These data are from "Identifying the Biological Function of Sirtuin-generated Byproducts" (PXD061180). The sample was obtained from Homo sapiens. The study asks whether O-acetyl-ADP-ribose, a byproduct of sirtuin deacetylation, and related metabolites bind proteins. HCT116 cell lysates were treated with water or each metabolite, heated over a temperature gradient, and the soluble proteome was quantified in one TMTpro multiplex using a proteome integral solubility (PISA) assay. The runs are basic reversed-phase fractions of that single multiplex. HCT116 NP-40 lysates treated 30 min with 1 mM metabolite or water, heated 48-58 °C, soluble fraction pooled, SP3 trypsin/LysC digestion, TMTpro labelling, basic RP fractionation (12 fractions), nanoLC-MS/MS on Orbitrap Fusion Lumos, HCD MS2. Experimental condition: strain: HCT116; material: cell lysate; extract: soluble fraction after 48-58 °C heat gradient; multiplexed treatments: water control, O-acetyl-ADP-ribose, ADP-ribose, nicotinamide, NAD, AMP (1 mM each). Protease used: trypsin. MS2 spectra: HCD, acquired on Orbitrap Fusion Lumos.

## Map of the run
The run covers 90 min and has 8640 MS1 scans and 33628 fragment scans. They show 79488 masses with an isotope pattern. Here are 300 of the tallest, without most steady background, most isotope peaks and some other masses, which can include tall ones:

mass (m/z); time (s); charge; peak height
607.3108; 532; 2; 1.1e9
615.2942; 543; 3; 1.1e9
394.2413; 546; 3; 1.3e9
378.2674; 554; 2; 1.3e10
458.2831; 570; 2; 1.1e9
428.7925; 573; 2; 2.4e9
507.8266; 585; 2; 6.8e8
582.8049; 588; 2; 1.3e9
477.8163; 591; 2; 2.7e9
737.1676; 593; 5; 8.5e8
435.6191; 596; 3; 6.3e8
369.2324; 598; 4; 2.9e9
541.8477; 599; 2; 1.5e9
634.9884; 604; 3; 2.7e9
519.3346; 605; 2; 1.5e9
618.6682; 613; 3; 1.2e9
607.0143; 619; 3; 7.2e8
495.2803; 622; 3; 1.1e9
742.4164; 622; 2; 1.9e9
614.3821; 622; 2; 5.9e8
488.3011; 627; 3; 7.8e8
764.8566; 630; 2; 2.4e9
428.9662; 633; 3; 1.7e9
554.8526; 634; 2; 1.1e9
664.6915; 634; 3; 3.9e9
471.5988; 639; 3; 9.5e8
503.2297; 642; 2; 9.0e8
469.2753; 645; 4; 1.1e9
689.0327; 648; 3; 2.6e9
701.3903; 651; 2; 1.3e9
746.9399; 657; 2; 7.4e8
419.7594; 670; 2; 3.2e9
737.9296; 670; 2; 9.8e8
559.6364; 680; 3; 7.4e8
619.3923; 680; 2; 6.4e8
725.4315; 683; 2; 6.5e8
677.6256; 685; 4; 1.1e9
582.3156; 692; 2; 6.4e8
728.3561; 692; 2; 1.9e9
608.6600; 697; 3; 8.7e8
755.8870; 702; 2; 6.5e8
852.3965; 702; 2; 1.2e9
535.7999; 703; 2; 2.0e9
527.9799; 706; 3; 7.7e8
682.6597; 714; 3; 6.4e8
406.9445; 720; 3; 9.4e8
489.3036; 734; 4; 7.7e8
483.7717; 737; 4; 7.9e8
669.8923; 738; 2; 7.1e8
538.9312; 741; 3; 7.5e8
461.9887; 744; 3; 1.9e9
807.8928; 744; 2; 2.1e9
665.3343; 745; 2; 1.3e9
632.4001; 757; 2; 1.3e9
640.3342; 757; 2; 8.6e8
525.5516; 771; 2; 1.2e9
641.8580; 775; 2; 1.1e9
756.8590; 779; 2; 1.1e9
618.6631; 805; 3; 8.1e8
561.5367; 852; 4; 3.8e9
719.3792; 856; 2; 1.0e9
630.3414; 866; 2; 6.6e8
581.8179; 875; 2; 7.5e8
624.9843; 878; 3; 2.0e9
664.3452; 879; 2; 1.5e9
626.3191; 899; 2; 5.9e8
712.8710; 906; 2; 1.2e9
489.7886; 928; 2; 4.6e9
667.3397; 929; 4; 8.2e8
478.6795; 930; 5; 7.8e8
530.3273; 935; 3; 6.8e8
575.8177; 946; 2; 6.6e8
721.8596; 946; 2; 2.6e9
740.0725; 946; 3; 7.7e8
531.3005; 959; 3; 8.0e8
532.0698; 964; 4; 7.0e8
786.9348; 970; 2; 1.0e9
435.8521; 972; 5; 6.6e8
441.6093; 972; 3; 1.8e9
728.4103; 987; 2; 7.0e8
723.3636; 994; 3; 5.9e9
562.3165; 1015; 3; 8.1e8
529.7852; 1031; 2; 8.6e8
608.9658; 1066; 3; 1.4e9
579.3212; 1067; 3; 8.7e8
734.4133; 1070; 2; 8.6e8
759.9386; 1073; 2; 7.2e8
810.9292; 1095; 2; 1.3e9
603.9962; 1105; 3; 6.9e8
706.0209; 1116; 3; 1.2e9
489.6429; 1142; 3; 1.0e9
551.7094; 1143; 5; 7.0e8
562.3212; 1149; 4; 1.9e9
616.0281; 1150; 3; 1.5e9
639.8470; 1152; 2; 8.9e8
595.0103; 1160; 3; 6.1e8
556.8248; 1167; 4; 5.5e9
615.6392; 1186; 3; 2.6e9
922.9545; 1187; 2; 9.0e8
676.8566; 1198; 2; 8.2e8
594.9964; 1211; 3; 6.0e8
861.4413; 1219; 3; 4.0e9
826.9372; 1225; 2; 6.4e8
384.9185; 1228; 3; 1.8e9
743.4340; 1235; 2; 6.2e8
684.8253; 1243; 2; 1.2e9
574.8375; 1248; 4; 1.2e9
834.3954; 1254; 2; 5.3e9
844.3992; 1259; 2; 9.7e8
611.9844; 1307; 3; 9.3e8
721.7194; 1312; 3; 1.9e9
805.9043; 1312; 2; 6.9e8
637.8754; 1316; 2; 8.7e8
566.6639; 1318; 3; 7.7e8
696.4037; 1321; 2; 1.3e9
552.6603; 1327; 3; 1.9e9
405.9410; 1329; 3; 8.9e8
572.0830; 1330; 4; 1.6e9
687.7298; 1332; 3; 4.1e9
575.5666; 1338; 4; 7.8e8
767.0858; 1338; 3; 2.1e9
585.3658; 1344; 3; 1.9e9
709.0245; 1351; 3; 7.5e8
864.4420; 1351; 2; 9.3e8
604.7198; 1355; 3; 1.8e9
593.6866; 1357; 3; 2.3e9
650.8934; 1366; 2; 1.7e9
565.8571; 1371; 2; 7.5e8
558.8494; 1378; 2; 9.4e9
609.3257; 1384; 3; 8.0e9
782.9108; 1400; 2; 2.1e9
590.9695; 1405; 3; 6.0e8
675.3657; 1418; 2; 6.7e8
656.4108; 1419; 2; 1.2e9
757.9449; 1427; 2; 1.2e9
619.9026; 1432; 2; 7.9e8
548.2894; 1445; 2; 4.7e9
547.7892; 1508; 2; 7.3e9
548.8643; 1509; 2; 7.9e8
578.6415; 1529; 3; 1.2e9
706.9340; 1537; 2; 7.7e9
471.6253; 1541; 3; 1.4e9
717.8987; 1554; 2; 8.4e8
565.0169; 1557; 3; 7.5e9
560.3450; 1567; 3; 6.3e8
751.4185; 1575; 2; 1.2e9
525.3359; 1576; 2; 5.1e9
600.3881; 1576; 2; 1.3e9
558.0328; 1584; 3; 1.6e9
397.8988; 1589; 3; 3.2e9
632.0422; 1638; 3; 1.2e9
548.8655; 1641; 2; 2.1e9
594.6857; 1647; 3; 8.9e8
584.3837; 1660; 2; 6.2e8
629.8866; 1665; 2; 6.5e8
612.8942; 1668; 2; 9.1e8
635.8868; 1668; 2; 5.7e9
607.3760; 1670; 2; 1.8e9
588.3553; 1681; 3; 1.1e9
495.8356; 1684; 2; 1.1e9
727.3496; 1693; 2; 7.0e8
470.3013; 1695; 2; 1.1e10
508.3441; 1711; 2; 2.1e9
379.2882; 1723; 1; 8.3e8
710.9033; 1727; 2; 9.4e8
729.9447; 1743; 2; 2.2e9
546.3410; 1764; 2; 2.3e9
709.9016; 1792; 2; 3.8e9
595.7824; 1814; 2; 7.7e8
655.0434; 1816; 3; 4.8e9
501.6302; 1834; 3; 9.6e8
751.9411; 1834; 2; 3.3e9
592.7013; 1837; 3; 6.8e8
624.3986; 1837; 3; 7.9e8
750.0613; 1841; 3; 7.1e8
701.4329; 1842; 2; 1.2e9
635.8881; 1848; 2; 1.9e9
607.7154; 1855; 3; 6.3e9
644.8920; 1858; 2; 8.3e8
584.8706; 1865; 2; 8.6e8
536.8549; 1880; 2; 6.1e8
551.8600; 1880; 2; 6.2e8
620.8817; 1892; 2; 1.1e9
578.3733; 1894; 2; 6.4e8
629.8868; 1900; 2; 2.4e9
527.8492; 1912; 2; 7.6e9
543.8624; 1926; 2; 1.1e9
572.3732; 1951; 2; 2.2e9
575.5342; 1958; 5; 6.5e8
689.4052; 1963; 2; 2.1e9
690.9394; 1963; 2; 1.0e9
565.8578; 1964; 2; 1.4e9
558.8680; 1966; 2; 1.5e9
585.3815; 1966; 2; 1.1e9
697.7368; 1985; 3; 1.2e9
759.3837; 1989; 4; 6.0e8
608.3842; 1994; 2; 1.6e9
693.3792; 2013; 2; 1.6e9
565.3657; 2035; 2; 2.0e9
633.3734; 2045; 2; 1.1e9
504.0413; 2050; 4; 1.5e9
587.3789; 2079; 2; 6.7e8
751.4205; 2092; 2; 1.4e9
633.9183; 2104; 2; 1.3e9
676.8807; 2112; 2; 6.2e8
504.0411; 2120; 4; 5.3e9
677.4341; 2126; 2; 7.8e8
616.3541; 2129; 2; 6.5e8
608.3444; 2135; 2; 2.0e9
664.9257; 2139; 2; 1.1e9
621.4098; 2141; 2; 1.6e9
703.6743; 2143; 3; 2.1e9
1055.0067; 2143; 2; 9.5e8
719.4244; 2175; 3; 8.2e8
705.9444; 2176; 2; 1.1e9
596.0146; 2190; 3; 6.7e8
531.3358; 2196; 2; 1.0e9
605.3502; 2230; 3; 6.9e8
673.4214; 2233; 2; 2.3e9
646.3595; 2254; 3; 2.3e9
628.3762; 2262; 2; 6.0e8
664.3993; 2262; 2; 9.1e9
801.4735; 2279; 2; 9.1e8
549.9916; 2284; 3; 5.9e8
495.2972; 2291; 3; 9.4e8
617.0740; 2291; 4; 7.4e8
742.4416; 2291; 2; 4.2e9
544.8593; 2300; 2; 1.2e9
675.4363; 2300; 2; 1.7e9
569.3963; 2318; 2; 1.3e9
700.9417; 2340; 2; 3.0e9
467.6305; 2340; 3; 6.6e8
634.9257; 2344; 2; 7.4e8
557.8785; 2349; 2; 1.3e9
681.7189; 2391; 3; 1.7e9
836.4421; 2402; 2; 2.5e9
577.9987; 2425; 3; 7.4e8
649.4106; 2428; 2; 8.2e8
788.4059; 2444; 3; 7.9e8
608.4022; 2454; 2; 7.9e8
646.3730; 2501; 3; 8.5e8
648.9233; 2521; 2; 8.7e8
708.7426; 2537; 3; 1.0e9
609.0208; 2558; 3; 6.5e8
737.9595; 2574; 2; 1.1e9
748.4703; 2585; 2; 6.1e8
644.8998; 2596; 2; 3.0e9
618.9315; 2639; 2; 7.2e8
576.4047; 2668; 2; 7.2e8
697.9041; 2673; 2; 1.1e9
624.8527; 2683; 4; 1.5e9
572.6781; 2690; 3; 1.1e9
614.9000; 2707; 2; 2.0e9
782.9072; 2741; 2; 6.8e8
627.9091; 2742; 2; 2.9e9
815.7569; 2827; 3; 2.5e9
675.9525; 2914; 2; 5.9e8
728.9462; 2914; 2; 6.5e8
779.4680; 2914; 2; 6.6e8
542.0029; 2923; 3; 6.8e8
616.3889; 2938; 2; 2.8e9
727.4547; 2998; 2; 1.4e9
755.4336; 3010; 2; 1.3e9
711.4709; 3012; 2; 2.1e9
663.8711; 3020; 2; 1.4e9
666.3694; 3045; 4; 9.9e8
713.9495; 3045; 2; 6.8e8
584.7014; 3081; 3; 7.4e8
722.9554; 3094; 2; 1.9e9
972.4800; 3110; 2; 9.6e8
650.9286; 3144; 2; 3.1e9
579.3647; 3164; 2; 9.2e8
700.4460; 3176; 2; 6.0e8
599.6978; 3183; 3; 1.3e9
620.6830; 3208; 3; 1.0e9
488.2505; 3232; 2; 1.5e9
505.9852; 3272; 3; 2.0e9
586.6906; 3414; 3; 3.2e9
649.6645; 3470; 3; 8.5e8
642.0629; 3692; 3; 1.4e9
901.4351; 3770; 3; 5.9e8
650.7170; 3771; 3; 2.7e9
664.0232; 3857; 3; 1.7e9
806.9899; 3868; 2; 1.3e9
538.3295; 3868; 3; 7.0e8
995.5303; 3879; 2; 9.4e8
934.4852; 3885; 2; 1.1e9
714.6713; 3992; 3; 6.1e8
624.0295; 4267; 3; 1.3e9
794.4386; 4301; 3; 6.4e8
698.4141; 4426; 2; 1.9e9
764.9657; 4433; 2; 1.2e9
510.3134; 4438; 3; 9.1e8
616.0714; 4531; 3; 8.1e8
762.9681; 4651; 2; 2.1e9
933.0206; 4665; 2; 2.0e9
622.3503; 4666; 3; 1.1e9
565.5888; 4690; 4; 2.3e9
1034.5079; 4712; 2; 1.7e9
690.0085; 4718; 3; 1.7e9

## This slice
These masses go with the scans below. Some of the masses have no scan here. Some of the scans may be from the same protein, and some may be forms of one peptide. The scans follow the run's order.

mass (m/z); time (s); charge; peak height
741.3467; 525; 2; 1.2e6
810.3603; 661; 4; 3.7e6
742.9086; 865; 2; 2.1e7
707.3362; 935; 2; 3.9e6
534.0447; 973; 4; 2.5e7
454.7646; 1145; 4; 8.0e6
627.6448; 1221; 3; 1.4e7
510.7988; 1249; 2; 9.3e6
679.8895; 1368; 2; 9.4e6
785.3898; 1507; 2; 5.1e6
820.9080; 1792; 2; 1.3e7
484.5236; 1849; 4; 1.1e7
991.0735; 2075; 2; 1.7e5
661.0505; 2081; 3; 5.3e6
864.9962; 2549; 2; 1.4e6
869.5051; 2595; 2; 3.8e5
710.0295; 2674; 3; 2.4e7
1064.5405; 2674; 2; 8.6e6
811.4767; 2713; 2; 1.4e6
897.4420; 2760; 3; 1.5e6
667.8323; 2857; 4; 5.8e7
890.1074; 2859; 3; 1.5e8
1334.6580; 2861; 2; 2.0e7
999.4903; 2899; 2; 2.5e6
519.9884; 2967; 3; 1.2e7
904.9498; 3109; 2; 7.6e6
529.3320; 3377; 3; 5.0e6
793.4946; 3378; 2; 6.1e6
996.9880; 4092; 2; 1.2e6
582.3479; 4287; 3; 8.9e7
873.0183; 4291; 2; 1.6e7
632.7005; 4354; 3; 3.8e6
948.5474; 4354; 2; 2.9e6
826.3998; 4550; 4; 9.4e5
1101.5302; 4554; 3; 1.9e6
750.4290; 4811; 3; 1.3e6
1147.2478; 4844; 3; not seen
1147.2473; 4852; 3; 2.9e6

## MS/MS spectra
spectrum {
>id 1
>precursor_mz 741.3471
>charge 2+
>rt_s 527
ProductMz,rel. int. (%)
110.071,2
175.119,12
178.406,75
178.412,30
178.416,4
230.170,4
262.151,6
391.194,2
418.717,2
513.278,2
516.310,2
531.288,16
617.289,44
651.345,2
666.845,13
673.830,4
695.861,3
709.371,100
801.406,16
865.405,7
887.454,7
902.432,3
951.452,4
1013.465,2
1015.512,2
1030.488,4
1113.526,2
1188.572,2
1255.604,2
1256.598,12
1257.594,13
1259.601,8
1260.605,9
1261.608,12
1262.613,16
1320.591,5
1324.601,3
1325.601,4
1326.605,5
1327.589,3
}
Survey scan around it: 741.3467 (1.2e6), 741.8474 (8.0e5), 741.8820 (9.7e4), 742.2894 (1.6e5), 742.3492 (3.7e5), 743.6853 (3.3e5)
Fragment assignments: 617.289 y5 | 801.406 b5-CH4SO | 175.119 y1 | 865.405 b5 | 262.151 y2 | 391.194 y3 | 516.310 b2
Suggested sequence: [TMTpro]-PNM[Oxidation]SDPEESR
How sure: 99%
From: Condensin complex subunit 1 (NCAPD2, Q15021)

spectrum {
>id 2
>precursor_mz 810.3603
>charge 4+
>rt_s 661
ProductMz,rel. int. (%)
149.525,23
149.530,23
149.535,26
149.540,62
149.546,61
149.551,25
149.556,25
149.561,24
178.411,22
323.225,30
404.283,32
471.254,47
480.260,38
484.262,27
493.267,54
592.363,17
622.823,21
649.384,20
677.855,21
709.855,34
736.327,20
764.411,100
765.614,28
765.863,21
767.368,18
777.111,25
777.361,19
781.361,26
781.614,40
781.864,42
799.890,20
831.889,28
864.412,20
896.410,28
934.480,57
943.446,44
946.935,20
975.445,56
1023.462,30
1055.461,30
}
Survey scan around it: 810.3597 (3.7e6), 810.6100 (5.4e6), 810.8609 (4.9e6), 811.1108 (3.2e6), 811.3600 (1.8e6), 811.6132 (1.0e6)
Fragment assignments: no ion series assigned
Suggested sequence: unknown

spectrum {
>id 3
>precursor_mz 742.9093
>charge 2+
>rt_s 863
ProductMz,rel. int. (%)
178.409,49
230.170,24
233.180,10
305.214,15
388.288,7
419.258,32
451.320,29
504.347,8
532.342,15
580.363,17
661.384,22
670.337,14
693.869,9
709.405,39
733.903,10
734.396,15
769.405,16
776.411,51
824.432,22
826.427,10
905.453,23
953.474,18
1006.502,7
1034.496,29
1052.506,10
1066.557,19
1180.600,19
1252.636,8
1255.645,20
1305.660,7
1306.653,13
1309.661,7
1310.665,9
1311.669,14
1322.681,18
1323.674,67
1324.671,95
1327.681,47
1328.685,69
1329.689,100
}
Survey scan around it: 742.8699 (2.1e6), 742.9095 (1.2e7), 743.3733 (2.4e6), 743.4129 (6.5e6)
Fragment assignments: 776.411 b4 | 709.405 y3 | 419.258 b1 | 451.320 y1 | 1034.496 b6 | 905.453 b5 | 661.384 b3 | 824.432 y4 | 1066.557 y6 | 953.474 y5 | 580.363 y2 | 305.214 whole tag | 532.342 b2 | 734.396 precursor-NH3²⁺ | 733.903 precursor-H2O²⁺ | 504.347 a2 | 1006.502 a6
Suggested sequence: [TMTpro]-NLEDEEK[TMTpro]
How sure: 99%
From: Outer kinetochore KNL1 complex subunit KNL1 (KNL1, Q8NG31)

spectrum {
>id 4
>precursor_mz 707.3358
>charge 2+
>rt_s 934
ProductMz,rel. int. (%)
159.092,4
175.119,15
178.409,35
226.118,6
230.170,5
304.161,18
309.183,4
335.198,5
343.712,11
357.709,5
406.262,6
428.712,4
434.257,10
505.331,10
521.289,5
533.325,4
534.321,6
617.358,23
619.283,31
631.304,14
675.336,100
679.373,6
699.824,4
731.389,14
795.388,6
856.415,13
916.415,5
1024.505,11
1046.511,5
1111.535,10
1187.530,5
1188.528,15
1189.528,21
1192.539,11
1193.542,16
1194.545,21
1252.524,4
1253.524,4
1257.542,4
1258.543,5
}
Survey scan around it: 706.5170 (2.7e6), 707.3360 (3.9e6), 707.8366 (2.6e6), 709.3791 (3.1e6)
Fragment assignments: 675.336 precursor-CH4SO²⁺ | 619.283 y4 | 304.161 y2 | 175.119 y1 | 731.389 b4-CH4SO | 505.331 a2 | 434.257 b1 | 795.388 b4 | 406.262 a1 | 916.415 y7-CH4SO | 1046.511 b6-CH4SO | 533.325 b2 | 159.092 W immonium
Suggested sequence: [TMTpro]-EVM[Oxidation]DWEER
How sure: 99%
From: Mitogen-activated protein kinase 9 (MAPK9, P45984)

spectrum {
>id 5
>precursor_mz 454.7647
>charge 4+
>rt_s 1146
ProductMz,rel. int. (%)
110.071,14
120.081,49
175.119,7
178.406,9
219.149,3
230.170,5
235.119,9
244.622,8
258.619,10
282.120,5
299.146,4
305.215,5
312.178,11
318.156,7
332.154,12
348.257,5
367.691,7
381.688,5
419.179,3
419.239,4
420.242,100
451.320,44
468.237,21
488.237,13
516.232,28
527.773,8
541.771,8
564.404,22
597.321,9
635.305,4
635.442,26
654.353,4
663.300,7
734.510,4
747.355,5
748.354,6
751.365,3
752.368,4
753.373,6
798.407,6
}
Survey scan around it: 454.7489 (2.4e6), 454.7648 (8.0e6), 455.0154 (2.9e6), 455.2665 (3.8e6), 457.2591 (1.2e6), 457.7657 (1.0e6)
Fragment assignments: 420.242 b1 | 120.081 F immonium | 451.320 y1 | 516.232 int(PHSGH) | 635.442 y3 | 564.404 y2 | 468.237 b6²⁺ | 110.071 H immonium | 235.119 int(PH) | 541.771 b7²⁺ | 663.300 int(PHSGHF) | 798.407 b5 | 282.120 int(HSG) | 305.215 whole tag | 734.510 y4 | 654.353 b3 | 419.179 int(HSGH)
Suggested sequence: [TMTpro]-DPHSGHFVALK[TMTpro]
How sure: 99%
From: Cyclin-dependent kinase 4 (CDK4, P11802)

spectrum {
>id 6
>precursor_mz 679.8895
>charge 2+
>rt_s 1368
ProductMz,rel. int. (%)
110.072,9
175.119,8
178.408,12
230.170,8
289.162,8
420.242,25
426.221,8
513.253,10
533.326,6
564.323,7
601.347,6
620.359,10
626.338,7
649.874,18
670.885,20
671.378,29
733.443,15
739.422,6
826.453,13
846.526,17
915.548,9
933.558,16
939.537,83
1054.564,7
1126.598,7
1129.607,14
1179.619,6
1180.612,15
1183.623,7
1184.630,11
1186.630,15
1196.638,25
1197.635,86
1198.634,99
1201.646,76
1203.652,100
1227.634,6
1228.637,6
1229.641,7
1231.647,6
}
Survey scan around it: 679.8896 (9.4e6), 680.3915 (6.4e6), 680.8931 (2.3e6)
Fragment assignments: 939.537 y9 | 671.378 precursor-NH3²⁺ | 420.242 b1 | 670.885 precursor-H2O²⁺ | 846.526 b5 | 933.558 b6 | 733.443 b4 | 826.453 y8 | 513.253 y5 | 620.359 b3 | 915.548 b6-H2O | 110.072 H immonium | 426.221 y4 | 175.119 y1 | 289.162 y3 | 564.323 b8²⁺ | 626.338 y6 | 739.422 y7 | 533.326 b2
Suggested sequence: [TMTpro]-DLSLLSHGGR
How sure: 99%
From: Quinone oxidoreductase (CRYZ, Q08257)

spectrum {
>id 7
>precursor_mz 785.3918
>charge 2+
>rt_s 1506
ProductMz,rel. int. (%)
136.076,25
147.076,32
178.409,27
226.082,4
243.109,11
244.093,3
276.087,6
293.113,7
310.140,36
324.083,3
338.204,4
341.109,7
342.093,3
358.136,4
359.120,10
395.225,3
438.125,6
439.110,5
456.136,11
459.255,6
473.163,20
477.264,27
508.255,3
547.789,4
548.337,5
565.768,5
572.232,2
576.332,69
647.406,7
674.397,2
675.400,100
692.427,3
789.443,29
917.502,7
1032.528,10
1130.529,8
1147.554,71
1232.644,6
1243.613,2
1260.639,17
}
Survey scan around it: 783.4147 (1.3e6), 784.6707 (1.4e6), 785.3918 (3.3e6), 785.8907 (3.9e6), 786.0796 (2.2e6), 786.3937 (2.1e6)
Fragment assignments: 675.400 b4 | 1147.554 b8 | 576.332 b3 | 310.140 y2 | 147.076 y1 | 789.443 b5 | 477.264 b2 | 136.076 Y immonium | 473.163 int(NQDD) | 1260.639 b9 | 243.109 int(NQ) | 359.120 int(QDD) | 1032.528 b7 | 1130.529 b8-NH3 | 293.113 y2-NH3 | 647.406 a4 | 917.502 b6 | 1232.644 a9 | 459.255 b2-H2O | 548.337 a3 | 358.136 int(NQD) | 244.093 int(QD) | 1243.613 b9-NH3
Suggested sequence: [TMTpro]-GDVVNQDDLYQ
How sure: 99%
From: Glyoxylate reductase/hydroxypyruvate reductase (GRHPR, Q9UBQ7)

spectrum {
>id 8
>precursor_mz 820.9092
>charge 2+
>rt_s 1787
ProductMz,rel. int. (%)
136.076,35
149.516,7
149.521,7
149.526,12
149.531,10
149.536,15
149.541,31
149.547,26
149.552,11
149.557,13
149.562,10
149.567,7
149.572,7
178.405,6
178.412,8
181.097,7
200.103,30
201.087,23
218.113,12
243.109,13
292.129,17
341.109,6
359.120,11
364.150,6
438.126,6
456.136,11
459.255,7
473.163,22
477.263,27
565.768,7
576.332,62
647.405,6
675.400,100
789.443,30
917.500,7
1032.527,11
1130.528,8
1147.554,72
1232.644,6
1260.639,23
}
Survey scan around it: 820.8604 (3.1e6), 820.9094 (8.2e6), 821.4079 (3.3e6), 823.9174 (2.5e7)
Relative to scan 7, the neutral mass is about 71.03 Da heavier. Shared peaks include scan 7's b2, b3, b4, b5, b6, b7, b8 and b9. Moved by the same mass: scan 7's y1 to 218.113 (y2 here).
Fragment assignments: 675.400 b4 | 1147.554 b8 | 576.332 b3 | 136.076 Y immonium | 789.443 b5 | 200.103 y2-H2O | 477.263 b2 | 1260.639 b9 | 201.087 y2-NH3 | 473.163 int(NQDD) | 292.129 int(YQ) | 243.109 int(NQ) | 218.113 y2 | 359.120 int(QDD) | 1032.527 b7 | 1130.528 b8-NH3 | 917.500 b6 | 459.255 b2-H2O | 364.150 y3-NH3 | 647.405 a4 | 1232.644 a9
Suggested sequence: [TMTpro]-GDVVNQDDLYQA
How sure: 99%
From: Glyoxylate reductase/hydroxypyruvate reductase (GRHPR, Q9UBQ7)

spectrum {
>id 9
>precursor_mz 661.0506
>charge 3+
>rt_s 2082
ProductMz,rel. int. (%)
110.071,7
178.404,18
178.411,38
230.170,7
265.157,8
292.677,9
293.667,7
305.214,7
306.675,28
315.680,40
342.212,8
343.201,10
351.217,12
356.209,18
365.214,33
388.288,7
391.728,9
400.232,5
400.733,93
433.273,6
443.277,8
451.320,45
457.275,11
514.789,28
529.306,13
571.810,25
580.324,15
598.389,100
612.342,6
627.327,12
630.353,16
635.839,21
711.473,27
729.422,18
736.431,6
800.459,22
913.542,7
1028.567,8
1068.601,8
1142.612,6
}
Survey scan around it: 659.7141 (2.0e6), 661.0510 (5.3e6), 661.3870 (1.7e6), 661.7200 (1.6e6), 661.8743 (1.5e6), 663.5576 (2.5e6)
Fragment assignments: 598.389 y2 | 400.733 b5²⁺ | 451.320 y1 | 315.680 b3²⁺ | 365.214 b4²⁺ | 514.789 b7²⁺ | 306.675 b3-H2O²⁺ | 711.473 y3 | 571.810 b8²⁺ | 800.459 b5 | 635.839 b9²⁺ | 356.209 b4-H2O²⁺ | 729.422 b4 | 630.353 b3 | 529.306 b2 | 627.327 b9-NH3²⁺ | 457.275 b6²⁺ | 391.728 b5-H2O²⁺ | 265.157 b2²⁺ | 1028.567 b7 | 1068.601 y6 | 110.071 H immonium | 305.214 whole tag | 913.542 b6 | 1142.612 b8 | 612.342 b3-H2O
Suggested sequence: [TMTpro]-SHTVAIDNQIFK[TMTpro]
How sure: 99%
From: Outer kinetochore KNL1 complex subunit KNL1 (KNL1, Q8NG31)

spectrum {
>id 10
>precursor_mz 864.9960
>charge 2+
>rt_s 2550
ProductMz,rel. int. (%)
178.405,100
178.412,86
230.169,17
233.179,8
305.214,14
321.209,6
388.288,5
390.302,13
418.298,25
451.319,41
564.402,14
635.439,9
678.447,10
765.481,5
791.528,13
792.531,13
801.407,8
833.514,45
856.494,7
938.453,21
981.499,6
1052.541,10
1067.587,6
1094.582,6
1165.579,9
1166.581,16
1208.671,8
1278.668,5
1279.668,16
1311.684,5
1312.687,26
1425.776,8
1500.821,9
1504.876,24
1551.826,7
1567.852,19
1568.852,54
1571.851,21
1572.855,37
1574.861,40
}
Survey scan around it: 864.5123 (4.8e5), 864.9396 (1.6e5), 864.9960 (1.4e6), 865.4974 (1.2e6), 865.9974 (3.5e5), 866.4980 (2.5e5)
Fragment assignments: 451.319 y1 | 418.298 b1 | 938.453 b6 | 305.214 whole tag | 564.402 y2 | 390.302 a1 | 791.528 y4 | 678.447 y3 | 1165.579 b8 | 1311.684 y9 | 1278.668 b9
Suggested sequence: [TMTpro]-IGSTC[Carbamidomethyl]DLNLK[TMTpro]
How sure: 99%
From: Filamin-C (FLNC, Q14315)

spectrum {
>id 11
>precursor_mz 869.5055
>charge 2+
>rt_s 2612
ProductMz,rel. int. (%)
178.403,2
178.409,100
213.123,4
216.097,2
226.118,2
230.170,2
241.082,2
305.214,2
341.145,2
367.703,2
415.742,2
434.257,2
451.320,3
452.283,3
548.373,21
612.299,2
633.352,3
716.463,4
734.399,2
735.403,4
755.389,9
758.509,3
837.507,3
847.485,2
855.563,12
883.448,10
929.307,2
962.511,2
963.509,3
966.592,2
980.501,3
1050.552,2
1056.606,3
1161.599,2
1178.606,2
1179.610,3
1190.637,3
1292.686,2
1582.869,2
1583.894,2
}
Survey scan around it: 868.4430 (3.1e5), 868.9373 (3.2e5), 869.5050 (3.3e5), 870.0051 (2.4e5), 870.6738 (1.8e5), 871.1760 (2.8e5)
Fragment assignments: 548.373 y2 | 855.563 y5 | 883.448 b5 | 755.389 b4 | 451.320 y1 | 1190.637 b8 | 758.509 y4 | 452.283 b1 | 980.501 b6 | 341.145 int(DQP) | 966.592 y6-NH3 | 305.214 whole tag
Suggested sequence: [TMTpro]-FSTDQPPLPK[TMTpro]
How sure: 99%
From: Outer kinetochore KNL1 complex subunit KNL1 (KNL1, Q8NG31)

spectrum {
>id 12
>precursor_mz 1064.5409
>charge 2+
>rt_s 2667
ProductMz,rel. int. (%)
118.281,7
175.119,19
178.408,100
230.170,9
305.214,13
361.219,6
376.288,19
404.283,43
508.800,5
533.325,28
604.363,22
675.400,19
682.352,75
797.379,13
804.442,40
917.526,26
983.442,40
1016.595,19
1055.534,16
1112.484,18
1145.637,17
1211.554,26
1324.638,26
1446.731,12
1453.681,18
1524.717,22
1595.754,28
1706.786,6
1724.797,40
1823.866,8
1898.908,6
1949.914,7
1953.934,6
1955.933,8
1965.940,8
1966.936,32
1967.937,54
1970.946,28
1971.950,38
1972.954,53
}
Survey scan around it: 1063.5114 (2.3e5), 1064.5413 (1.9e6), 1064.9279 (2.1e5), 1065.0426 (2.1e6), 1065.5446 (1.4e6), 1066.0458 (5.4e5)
Fragment assignments: 682.352 y6 | 404.283 b1 | 1724.797 y16 | 804.442 b5 | 983.442 y9 | 533.325 b2 | 1595.754 y15 | 917.526 b6 | 1324.638 y12 | 1211.554 y11 | 1524.717 y14 | 604.363 b3 | 376.288 a1 | 1016.595 b7 | 675.400 b4 | 175.119 y1 | 1112.484 y10 | 1453.681 y13 | 1145.637 b8 | 1055.534 precursor-H2O²⁺ | 797.379 y7 | 305.214 whole tag | 1446.731 b11 | 1706.786 y16-H2O | 361.219 y3
Suggested sequence: [TMTpro]-VEAAEIVEGEDSAYSVR
How sure: 99%
From: Filamin-C (FLNC, Q14315)

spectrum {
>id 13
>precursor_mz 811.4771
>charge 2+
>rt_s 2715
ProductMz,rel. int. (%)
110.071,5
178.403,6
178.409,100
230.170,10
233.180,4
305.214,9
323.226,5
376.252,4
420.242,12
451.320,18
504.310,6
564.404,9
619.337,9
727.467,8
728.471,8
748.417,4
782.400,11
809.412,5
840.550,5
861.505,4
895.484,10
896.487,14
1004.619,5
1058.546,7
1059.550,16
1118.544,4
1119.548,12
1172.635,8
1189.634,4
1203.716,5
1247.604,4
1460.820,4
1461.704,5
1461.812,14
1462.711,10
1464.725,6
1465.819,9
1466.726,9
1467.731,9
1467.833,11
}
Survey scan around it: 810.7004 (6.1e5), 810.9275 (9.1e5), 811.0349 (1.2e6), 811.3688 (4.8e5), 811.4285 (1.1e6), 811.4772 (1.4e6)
Fragment assignments: 451.320 y1 | 420.242 b1 | 782.400 b4 | 895.484 b5 | 619.337 b3 | 564.404 y2 | 305.214 whole tag | 727.467 y3 | 1058.546 b6 | 840.550 y4
Suggested sequence: [TMTpro]-DAQYLYLK[TMTpro]
How sure: 99%
From: tRNA wybutosine-synthesizing protein 5 (TYW5, A2RUC4)

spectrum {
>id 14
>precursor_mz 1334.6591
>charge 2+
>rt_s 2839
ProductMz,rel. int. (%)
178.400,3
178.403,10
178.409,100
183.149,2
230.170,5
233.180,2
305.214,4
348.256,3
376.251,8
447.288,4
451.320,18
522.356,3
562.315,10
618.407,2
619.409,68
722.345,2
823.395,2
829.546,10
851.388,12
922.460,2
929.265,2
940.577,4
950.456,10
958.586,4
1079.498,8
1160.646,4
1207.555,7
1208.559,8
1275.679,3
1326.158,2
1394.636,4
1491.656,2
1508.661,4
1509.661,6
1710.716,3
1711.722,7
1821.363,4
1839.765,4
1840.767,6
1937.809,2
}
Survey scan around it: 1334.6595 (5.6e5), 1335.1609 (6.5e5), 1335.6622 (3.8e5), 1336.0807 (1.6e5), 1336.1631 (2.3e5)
Fragment assignments: 619.409 y3 | 451.320 y1 | 851.388 b5 | 950.456 b6 | 562.315 b3 | 829.546 y5 | 1208.559 b8+i | 1079.498 b7 | 376.251 b1 | 1207.555 b8 | 1711.722 b12+i | 1509.661 b10+i | 1840.767 b13+i | 958.586 y6 | 447.288 b2 | 305.214 whole tag | 1160.646 y8 | 1839.765 b13 | 940.577 y6-H2O | 1508.661 b10 | 1710.716 b12 | 1275.679 y9 | 348.256 a1 | 522.356 y2 | 823.395 a5 | 922.460 a6 | 722.345 b4
Suggested sequence: [TMTpro]-AADC[Carbamidomethyl]EVEQWDSDEPIPAK[TMTpro]
How sure: 99%
From: Glyoxylate reductase/hydroxypyruvate reductase (GRHPR, Q9UBQ7)

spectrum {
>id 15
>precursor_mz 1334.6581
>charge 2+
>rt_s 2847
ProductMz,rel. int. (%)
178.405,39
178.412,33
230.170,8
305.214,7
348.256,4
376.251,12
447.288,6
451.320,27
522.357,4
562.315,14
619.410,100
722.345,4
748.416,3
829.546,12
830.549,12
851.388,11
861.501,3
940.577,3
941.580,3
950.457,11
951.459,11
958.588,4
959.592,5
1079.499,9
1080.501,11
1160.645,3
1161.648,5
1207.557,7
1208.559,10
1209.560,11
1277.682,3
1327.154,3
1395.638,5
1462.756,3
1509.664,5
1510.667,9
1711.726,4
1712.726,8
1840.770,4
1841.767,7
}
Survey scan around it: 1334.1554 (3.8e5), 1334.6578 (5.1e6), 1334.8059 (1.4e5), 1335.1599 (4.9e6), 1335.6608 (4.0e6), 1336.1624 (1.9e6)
The same precursor as scan 14 and at about the same time. Recurring here: that scan's b7, b8, y1, y2, y3, y5, y6 and y8.
Fragment assignments: 619.410 y3 | 451.320 y1 | 562.315 b3 | 830.549 y5+i | 376.251 b1 | 829.546 y5 | 851.388 b5 | 1080.501 b7+i | 951.459 b6+i | 950.457 b6 | 1209.560 b8+2i | 1208.559 b8+i | 1079.499 b7 | 1207.557 b8 | 305.214 whole tag | 447.288 b2 | 959.592 y6+i | 958.588 y6 | 522.357 y2 | 722.345 b4 | 348.256 a1 | 941.580 y6-H2O+i | 940.577 y6-H2O | 1160.645 y8
Suggested sequence: [TMTpro]-AADC[Carbamidomethyl]EVEQWDSDEPIPAK[TMTpro]
How sure: 99%
From: Glyoxylate reductase/hydroxypyruvate reductase (GRHPR, Q9UBQ7)

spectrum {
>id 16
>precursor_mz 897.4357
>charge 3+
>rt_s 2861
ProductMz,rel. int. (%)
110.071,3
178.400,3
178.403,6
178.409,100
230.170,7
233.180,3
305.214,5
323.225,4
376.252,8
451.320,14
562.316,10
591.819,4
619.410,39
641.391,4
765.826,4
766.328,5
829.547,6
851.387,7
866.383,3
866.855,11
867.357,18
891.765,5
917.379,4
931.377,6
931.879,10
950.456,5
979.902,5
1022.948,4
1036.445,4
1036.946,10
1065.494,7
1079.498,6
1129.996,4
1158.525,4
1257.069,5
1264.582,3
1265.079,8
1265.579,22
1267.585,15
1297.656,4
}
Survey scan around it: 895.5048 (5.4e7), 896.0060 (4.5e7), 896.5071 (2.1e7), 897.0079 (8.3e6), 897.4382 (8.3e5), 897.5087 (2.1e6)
Against scan 14, the neutral mass is about 21.98 Da heavier. Recurring here: that scan's b1, b3, b5, b6, b7, y1, y3 and y5. Moved by the same mass: that scan's y9 to 1297.656.
Fragment assignments: 619.410 y3 | 451.320 y1 | 562.316 b3 | 376.252 b1 | 851.387 b5 | 829.547 y5 | 1079.498 b7 | 305.214 whole tag | 950.456 b6 | 891.765 precursor-NH3³⁺ | 1297.656 y9 | 591.819 y8²⁺
Suggested sequence: [TMTpro]-AADC[Carbamidomethyl]EVEQWDSDEPIPAK[TMTpro] with a sodium ion in place of a proton (+21.982 Da); the site is not settled
How sure: 90%
From: Glyoxylate reductase/hydroxypyruvate reductase (GRHPR, Q9UBQ7)

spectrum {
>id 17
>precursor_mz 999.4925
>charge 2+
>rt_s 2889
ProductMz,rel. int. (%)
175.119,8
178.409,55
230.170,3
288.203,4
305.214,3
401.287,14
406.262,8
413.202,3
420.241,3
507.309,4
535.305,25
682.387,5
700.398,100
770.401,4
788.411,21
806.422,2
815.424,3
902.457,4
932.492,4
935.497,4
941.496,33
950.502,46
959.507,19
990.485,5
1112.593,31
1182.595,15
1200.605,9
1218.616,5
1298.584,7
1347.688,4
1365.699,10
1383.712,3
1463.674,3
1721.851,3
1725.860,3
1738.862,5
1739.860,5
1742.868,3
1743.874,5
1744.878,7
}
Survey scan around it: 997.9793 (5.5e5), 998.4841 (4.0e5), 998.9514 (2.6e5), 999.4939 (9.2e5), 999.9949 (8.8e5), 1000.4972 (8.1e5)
Fragment assignments: 700.398 y6 | 950.502 precursor-H3PO4²⁺ | 1112.593 y10 | 535.305 b2 | 788.411 b5-H3PO4 | 401.287 y3 | 1365.699 y13-H3PO4 | 1200.605 b9-H3PO4 | 406.262 b1 | 175.119 y1 | 1298.584 b9 | 682.387 y6-H2O | 990.485 precursor-H2O²⁺ | 288.203 y2 | 902.457 y8 | 507.309 a2 | 1463.674 y13 | 413.202 int(PLSD) | 305.214 whole tag | 815.424 y7
Suggested sequence: [TMTpro]-TEPSS[Phospho]PLSDPSDIIR
How sure: 85%
Other candidates: [TMTpro]-TEPS[Phospho]SPLSDPSDIIR (10%)
From: Zinc finger and BTB domain-containing protein 21 (ZBTB21, Q9ULJ3)

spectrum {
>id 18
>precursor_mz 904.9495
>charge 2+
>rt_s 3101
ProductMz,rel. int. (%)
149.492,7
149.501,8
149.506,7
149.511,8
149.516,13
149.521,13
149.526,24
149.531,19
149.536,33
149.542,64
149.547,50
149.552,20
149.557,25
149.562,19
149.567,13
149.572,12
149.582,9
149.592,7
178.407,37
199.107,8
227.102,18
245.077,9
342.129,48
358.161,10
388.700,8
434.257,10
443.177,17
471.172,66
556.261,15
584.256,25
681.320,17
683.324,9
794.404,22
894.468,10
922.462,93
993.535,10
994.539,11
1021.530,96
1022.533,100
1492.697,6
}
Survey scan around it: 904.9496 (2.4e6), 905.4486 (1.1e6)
Fragment assignments: 1022.533 b6+i | 1021.530 b6 | 922.462 b5 | 471.172 int(PEDE) | 342.129 int(PED) | 584.256 int(PEDEL) | 794.404 b4 | 681.320 b3 | 994.539 a6+i | 993.535 a6 | 434.257 b1 | 894.468 a5 | 358.161 int(DEL) | 683.324 int(PEDELV)
Suggested sequence: [TMTpro]-EC[Carbamidomethyl]SLQVPEDELVS
How sure: 65%
From: Ubiquitin-like protein 4A (UBL4A, P11441), if the peptide is right

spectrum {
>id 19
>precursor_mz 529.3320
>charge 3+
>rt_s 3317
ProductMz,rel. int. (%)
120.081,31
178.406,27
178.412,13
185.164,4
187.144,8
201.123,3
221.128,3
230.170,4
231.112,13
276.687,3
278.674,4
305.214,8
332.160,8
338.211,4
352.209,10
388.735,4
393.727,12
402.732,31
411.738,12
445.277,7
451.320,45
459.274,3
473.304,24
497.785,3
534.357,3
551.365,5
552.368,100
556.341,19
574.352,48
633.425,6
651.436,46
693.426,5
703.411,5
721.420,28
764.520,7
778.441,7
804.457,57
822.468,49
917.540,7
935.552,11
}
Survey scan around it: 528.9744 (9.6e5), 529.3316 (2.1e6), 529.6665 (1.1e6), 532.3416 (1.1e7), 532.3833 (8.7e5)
Fragment assignments: 552.368 y2 | 804.457 b5-H2O | 822.468 b5 | 574.352 b3 | 651.436 y3 | 451.320 y1 | 120.081 F immonium | 721.420 b4 | 473.304 b2 | 556.341 b3-H2O | 935.552 b6 | 305.214 whole tag | 764.520 y4 | 917.540 b6-H2O | 633.425 y3-H2O | 703.411 b4-H2O | 693.426 a4 | 534.357 y2-H2O | 201.123 int(VT) | 276.687 y2²⁺
Suggested sequence: [TMTpro]-PATFTIVTK[TMTpro]
How sure: 99%
From: Filamin-C (FLNC, Q14315)

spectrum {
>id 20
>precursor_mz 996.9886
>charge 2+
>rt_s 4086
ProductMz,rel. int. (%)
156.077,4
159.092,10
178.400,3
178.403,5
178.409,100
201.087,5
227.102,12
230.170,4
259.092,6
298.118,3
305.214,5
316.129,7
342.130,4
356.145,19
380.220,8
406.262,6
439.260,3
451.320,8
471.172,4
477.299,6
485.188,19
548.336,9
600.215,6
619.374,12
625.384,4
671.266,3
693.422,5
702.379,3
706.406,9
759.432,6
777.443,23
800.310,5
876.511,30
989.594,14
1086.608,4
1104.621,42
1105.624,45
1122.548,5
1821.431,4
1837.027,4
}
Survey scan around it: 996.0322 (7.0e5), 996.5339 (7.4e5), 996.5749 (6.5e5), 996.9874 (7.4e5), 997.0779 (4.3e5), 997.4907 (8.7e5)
Fragment assignments: 1105.624 b9+i | 1104.621 b9 | 876.511 b7 | 777.443 b6 | 356.145 int(PEE) | 485.188 int(PEEE) | 989.594 b8 | 619.374 b4 | 159.092 W immonium | 706.406 b5 | 548.336 b3 | 759.432 b6-H2O | 406.262 b1 | 477.299 b2 | 305.214 whole tag | 201.087 y2-H2O | 800.310 int(PEEEWE) | 1086.608 b9-H2O | 471.172 int(DPEE) | 342.130 int(DPE) | 671.266 int(PEEEW)
Suggested sequence: [TMTpro]-TAAASAVLDPEEEWEA
How sure: 99%
From: Condensin complex subunit 1 (NCAPD2, Q15021)

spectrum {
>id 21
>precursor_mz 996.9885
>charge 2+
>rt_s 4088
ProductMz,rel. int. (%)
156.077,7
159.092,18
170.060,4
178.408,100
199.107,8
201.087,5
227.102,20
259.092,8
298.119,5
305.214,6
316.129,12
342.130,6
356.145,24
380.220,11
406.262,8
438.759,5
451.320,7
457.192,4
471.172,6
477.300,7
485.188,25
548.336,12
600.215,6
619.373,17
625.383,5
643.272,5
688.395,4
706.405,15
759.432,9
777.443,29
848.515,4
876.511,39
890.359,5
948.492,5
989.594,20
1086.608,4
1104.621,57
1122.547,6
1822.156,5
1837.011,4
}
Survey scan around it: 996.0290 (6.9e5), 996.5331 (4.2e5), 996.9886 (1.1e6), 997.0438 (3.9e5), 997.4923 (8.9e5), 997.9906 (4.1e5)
Same precursor as scan 20 and at about the same time. The peaks in common include that scan's b2, b3, b4, b5, b6, b7, b8 and b9.
Fragment assignments: 1104.621 b9 | 876.511 b7 | 777.443 b6 | 485.188 int(PEEE) | 356.145 int(PEE) | 227.102 int(PE) | 989.594 b8 | 159.092 W immonium | 619.373 b4 | 706.405 b5 | 548.336 b3 | 316.129 int(EW) | 759.432 b6-H2O | 259.092 int(EE) | 406.262 b1 | 199.107 int(PE-CO) | 477.300 b2 | 471.172 int(DPEE) | 342.130 int(DPE) | 305.214 whole tag | 298.119 int(EW-H2O) | 201.087 y2-H2O | 848.515 a7 | 1086.608 b9-H2O | 688.395 b5-H2O
Suggested sequence: [TMTpro]-TAAASAVLDPEEEWEA
How sure: 99%
From: Condensin complex subunit 1 (NCAPD2, Q15021)

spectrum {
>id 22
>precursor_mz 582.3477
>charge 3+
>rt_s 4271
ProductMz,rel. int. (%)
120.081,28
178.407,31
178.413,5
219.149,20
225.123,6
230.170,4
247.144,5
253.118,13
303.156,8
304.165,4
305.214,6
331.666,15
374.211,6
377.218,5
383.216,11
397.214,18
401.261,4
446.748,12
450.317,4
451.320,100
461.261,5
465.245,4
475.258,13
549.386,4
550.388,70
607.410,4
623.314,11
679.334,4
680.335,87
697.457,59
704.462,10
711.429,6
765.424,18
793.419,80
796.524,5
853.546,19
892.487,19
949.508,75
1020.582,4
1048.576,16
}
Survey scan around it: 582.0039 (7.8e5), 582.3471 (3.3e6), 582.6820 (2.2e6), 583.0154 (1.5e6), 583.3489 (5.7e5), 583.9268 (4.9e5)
Fragment assignments: 451.320 y1 | 680.335 b4 | 793.419 b5 | 949.508 b7 | 550.388 y2 | 697.457 y3 | 120.081 F immonium | 219.149 int(VF-CO) | 853.546 y5 | 892.487 b6 | 765.424 a5 | 1048.576 b8 | 623.314 b3 | 305.214 whole tag | 796.524 y4 | 247.144 int(VF) | 465.245 b1 | 304.165 int(GVF) | 1020.582 a8
Suggested sequence: [TMTpro]-C[Carbamidomethyl]GTGIVGVFVK[TMTpro]
How sure: 99%
From: PDZ and LIM domain protein 1 (PDLIM1, O00151)

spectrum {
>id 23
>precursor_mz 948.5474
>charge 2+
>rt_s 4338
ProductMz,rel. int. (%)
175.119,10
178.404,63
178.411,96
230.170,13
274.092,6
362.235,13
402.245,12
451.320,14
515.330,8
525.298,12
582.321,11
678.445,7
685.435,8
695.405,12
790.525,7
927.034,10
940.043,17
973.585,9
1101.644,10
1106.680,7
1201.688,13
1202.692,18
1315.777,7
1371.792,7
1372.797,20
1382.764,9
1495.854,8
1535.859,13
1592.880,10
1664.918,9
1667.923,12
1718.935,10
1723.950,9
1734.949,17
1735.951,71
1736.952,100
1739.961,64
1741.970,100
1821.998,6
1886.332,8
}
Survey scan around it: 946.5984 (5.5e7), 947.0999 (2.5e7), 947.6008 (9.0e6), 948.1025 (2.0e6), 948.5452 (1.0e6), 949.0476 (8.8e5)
Fragment assignments: 1202.692 y12+i | 1201.688 y12 | 362.235 b1 | 402.245 y4 | 695.405 b4 | 525.298 b2 | 582.321 b3 | 175.119 y1 | 515.330 y5 | 685.435 y7 | 1371.792 y14
Suggested sequence: [TMTpro]-GYGLTQSTVGIIGLGR
How sure: 90%
From: Glyoxylate reductase/hydroxypyruvate reductase (GRHPR, Q9UBQ7)

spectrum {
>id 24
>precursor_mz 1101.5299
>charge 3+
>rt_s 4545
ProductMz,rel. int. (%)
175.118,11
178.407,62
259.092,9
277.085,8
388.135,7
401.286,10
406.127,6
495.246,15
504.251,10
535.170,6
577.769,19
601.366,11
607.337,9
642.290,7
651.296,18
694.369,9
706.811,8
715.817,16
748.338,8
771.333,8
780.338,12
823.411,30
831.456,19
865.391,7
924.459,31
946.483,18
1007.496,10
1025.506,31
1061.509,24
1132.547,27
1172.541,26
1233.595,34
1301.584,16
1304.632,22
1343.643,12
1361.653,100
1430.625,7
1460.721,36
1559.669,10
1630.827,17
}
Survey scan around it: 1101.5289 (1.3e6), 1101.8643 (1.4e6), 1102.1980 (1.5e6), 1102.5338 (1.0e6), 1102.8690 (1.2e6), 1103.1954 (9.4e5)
Fragment assignments: 1361.653 y13 | 1460.721 y14 | 1233.595 y11 | 1025.506 b7 | 924.459 b6 | 823.411 b5 | 1132.547 y10 | 1172.541 b8 | 1061.509 y9 | 1304.632 y12 | 831.456 y7 | 946.483 y8 | 1630.827 y16 | 1301.584 b9 | 1343.643 y13-H2O | 601.366 y5 | 175.118 y1 | 401.286 y3 | 1559.669 b11 | 1007.496 b7-H2O | 259.092 int(EE) | 694.369 b4 | 607.337 b3 | 277.085 int(M[Oxidation]E) | 388.135 int(EEE) | 1430.625 b10 | 535.170 int(M[Oxidation]EEE) | 406.127 int(M[Oxidation]EE)
Suggested sequence: [TMTpro]-NTSSETTM[Oxidation]EEELGLVGATADDTEAELIR
How sure: 99%
From: Condensin complex subunit 1 (NCAPD2, Q15021)

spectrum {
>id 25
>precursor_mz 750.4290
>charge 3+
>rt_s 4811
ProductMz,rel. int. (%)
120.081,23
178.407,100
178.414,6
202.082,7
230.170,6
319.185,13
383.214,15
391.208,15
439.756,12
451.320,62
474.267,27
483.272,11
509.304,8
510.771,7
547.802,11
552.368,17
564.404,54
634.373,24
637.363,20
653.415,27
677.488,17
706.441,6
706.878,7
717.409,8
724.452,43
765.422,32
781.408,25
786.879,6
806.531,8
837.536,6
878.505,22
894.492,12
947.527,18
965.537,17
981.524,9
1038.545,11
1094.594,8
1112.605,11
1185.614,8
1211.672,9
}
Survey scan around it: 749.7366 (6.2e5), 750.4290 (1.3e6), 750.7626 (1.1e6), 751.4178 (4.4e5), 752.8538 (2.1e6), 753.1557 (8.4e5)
Fragment assignments: 451.320 y1 | 724.452 y4 | 765.422 b4 | 653.415 y3 | 120.081 F immonium | 878.505 b5 | 637.363 b3 | 947.527 b6-H2O | 965.537 b6 | 552.368 y2 | 1112.605 b7 | 1211.672 b8 | 509.304 b2 | 1094.594 b7-H2O | 202.082 int(NS) | 706.441 y4-H2O | 837.536 y5
Suggested sequence: [TMTpro]-GFQQISFVNSIATTK[TMTpro]
How sure: 99%
From: DNA topoisomerase 2-beta (TOP2B, Q02880)

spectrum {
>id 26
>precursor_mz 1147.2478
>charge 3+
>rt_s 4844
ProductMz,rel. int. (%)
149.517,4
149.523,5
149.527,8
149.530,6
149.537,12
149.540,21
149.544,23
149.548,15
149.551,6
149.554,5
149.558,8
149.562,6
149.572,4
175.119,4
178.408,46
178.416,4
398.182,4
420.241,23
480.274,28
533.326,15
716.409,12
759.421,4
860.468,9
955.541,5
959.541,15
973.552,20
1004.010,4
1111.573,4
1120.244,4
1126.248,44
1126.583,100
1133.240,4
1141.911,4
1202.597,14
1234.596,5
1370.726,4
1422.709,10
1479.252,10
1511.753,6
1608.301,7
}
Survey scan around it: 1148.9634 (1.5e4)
Fragment assignments: 480.274 y8²⁺ | 420.241 b1 | 973.552 b6 | 959.541 y8 | 533.326 b2 | 716.409 y6 | 860.468 b5 | 955.541 b6-H2O | 398.182 int(PWN) | 175.119 y1 | 1370.726 b9 | 759.421 b4
Suggested sequence: [TMTpro]-DLPETIPWNPTPSM[Oxidation]GGPGTPDSRPPFLSR
How sure: 65%
Other candidates: [TMTpro]-DLPETIPWNPTPSMGGP[Oxidation]GTPDSRPPFLSR (20%)
From: Serine/threonine-protein kinase N1 (PKN1, Q16512)

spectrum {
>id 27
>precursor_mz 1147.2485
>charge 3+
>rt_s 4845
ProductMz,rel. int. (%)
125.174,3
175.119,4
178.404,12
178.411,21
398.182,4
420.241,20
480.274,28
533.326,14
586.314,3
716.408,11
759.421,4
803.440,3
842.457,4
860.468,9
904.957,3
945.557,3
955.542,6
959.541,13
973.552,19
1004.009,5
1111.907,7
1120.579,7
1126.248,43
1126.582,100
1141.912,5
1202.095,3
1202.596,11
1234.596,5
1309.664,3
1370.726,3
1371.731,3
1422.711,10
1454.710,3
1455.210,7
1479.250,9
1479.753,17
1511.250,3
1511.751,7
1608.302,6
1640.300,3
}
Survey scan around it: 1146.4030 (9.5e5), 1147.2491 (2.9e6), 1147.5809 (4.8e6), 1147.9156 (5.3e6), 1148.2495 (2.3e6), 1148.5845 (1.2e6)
Fragment assignments: 480.274 y8²⁺ | 420.241 b1 | 973.552 b6 | 533.326 b2 | 959.541 y8 | 716.408 y6 | 860.468 b5 | 955.542 b6-H2O | 759.421 b4 | 398.182 int(PWN) | 175.119 y1 | 842.457 b5-H2O | 945.557 a6 | 1371.731 b9+i | 1370.726 b9 | 586.314 y10²⁺
Suggested sequence: [TMTpro]-DLPETIPWNPTPSM[Oxidation]GGPGTPDSRPPFLSR
How sure: 70%
Other candidates: [TMTpro]-DLPETIPWNPTPSMGGP[Oxidation]GTPDSRPPFLSR (20%)
From: Serine/threonine-protein kinase N1 (PKN1, Q16512)

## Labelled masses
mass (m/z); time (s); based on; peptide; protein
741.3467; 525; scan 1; [TMTpro]-PNM[Oxidation]SDPEESR; NCAPD2
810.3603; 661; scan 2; unlabelled; -
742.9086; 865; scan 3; [TMTpro]-NLEDEEK[TMTpro]; KNL1
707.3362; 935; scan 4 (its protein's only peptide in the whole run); [TMTpro]-EVM[Oxidation]DWEER; MAPK9 (rests on one peptide)
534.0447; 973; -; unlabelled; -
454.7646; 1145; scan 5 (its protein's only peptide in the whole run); [TMTpro]-DPHSGHFVALK[TMTpro]; CDK4 (rests on one peptide)
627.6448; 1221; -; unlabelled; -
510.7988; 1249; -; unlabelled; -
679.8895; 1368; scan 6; [TMTpro]-DLSLLSHGGR; CRYZ
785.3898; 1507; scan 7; [TMTpro]-GDVVNQDDLYQ; GRHPR
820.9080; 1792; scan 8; [TMTpro]-GDVVNQDDLYQA; GRHPR
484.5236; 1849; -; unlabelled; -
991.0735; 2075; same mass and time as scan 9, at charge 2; [TMTpro]-SHTVAIDNQIFK[TMTpro]; KNL1
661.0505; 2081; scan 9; [TMTpro]-SHTVAIDNQIFK[TMTpro]; KNL1
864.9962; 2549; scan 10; [TMTpro]-IGSTC[Carbamidomethyl]DLNLK[TMTpro]; FLNC
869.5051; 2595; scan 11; [TMTpro]-FSTDQPPLPK[TMTpro]; KNL1
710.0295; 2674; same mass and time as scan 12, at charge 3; [TMTpro]-VEAAEIVEGEDSAYSVR; FLNC
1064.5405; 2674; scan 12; [TMTpro]-VEAAEIVEGEDSAYSVR; FLNC
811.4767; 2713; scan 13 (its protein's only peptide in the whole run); [TMTpro]-DAQYLYLK[TMTpro]; TYW5 (rests on one peptide)
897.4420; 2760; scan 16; [TMTpro]-AADC[Carbamidomethyl]EVEQWDSDEPIPAK[TMTpro] plus a sodium ion in place of a proton (+21.982 Da), site not determined; GRHPR
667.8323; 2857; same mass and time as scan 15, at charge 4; [TMTpro]-AADC[Carbamidomethyl]EVEQWDSDEPIPAK[TMTpro]; GRHPR
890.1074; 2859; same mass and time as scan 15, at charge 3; [TMTpro]-AADC[Carbamidomethyl]EVEQWDSDEPIPAK[TMTpro]; GRHPR
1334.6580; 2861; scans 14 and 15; [TMTpro]-AADC[Carbamidomethyl]EVEQWDSDEPIPAK[TMTpro]; GRHPR
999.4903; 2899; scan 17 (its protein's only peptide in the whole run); [TMTpro]-TEPSS[Phospho]PLSDPSDIIR (site uncertain); ZBTB21 (rests on one peptide)
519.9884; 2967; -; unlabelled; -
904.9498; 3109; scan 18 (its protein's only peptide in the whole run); [TMTpro]-EC[Carbamidomethyl]SLQVPEDELVS (uncertain); UBL4A, if the peptide is right (rests on one peptide)
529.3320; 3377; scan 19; [TMTpro]-PATFTIVTK[TMTpro]; FLNC
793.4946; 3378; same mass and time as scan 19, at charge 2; [TMTpro]-PATFTIVTK[TMTpro]; FLNC
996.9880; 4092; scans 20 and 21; [TMTpro]-TAAASAVLDPEEEWEA; NCAPD2
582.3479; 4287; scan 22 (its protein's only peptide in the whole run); [TMTpro]-C[Carbamidomethyl]GTGIVGVFVK[TMTpro]; PDLIM1 (rests on one peptide)
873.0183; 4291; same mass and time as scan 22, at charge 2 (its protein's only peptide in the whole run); [TMTpro]-C[Carbamidomethyl]GTGIVGVFVK[TMTpro]; PDLIM1 (rests on one peptide)
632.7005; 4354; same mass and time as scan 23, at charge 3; [TMTpro]-GYGLTQSTVGIIGLGR; GRHPR
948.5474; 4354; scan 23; [TMTpro]-GYGLTQSTVGIIGLGR; GRHPR
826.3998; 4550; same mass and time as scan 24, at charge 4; [TMTpro]-NTSSETTM[Oxidation]EEELGLVGATADDTEAELIR; NCAPD2
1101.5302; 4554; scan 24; [TMTpro]-NTSSETTM[Oxidation]EEELGLVGATADDTEAELIR; NCAPD2
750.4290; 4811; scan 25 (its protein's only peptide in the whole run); [TMTpro]-GFQQISFVNSIATTK[TMTpro]; TOP2B (rests on one peptide)
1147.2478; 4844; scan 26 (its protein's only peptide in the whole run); [TMTpro]-DLPETIPWNPTPSM[Oxidation]GGPGTPDSRPPFLSR (site uncertain); PKN1 (rests on one peptide)
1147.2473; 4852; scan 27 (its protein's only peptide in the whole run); [TMTpro]-DLPETIPWNPTPSM[Oxidation]GGPGTPDSRPPFLSR (site uncertain); PKN1 (rests on one peptide)

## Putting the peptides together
- Scans 1, 20, 21 and 24: 3 peptides of Condensin complex subunit 1 (NCAPD2, Q15021). These scans cover residues 466-481, 600-609 and 970-997 of its 1401 residues.
- Scans 3, 9 and 11: 3 peptides of Outer kinetochore KNL1 complex subunit KNL1 (KNL1, Q8NG31). These scans cover residues 515-526, 1471-1480 and 2061-2067 of its 2342 residues.
- Scans 7, 8, 14, 15, 16 and 23: 4 peptides of Glyoxylate reductase/hydroxypyruvate reductase (GRHPR, Q9UBQ7). These scans cover residues 26-43, 148-163 and 246-257 of its 328 residues.
- Scans 10, 12 and 19: 3 peptides of Filamin-C (FLNC, Q14315). These scans cover residues 1877-1885, 2150-2159 and 2261-2277 of its 2725 residues.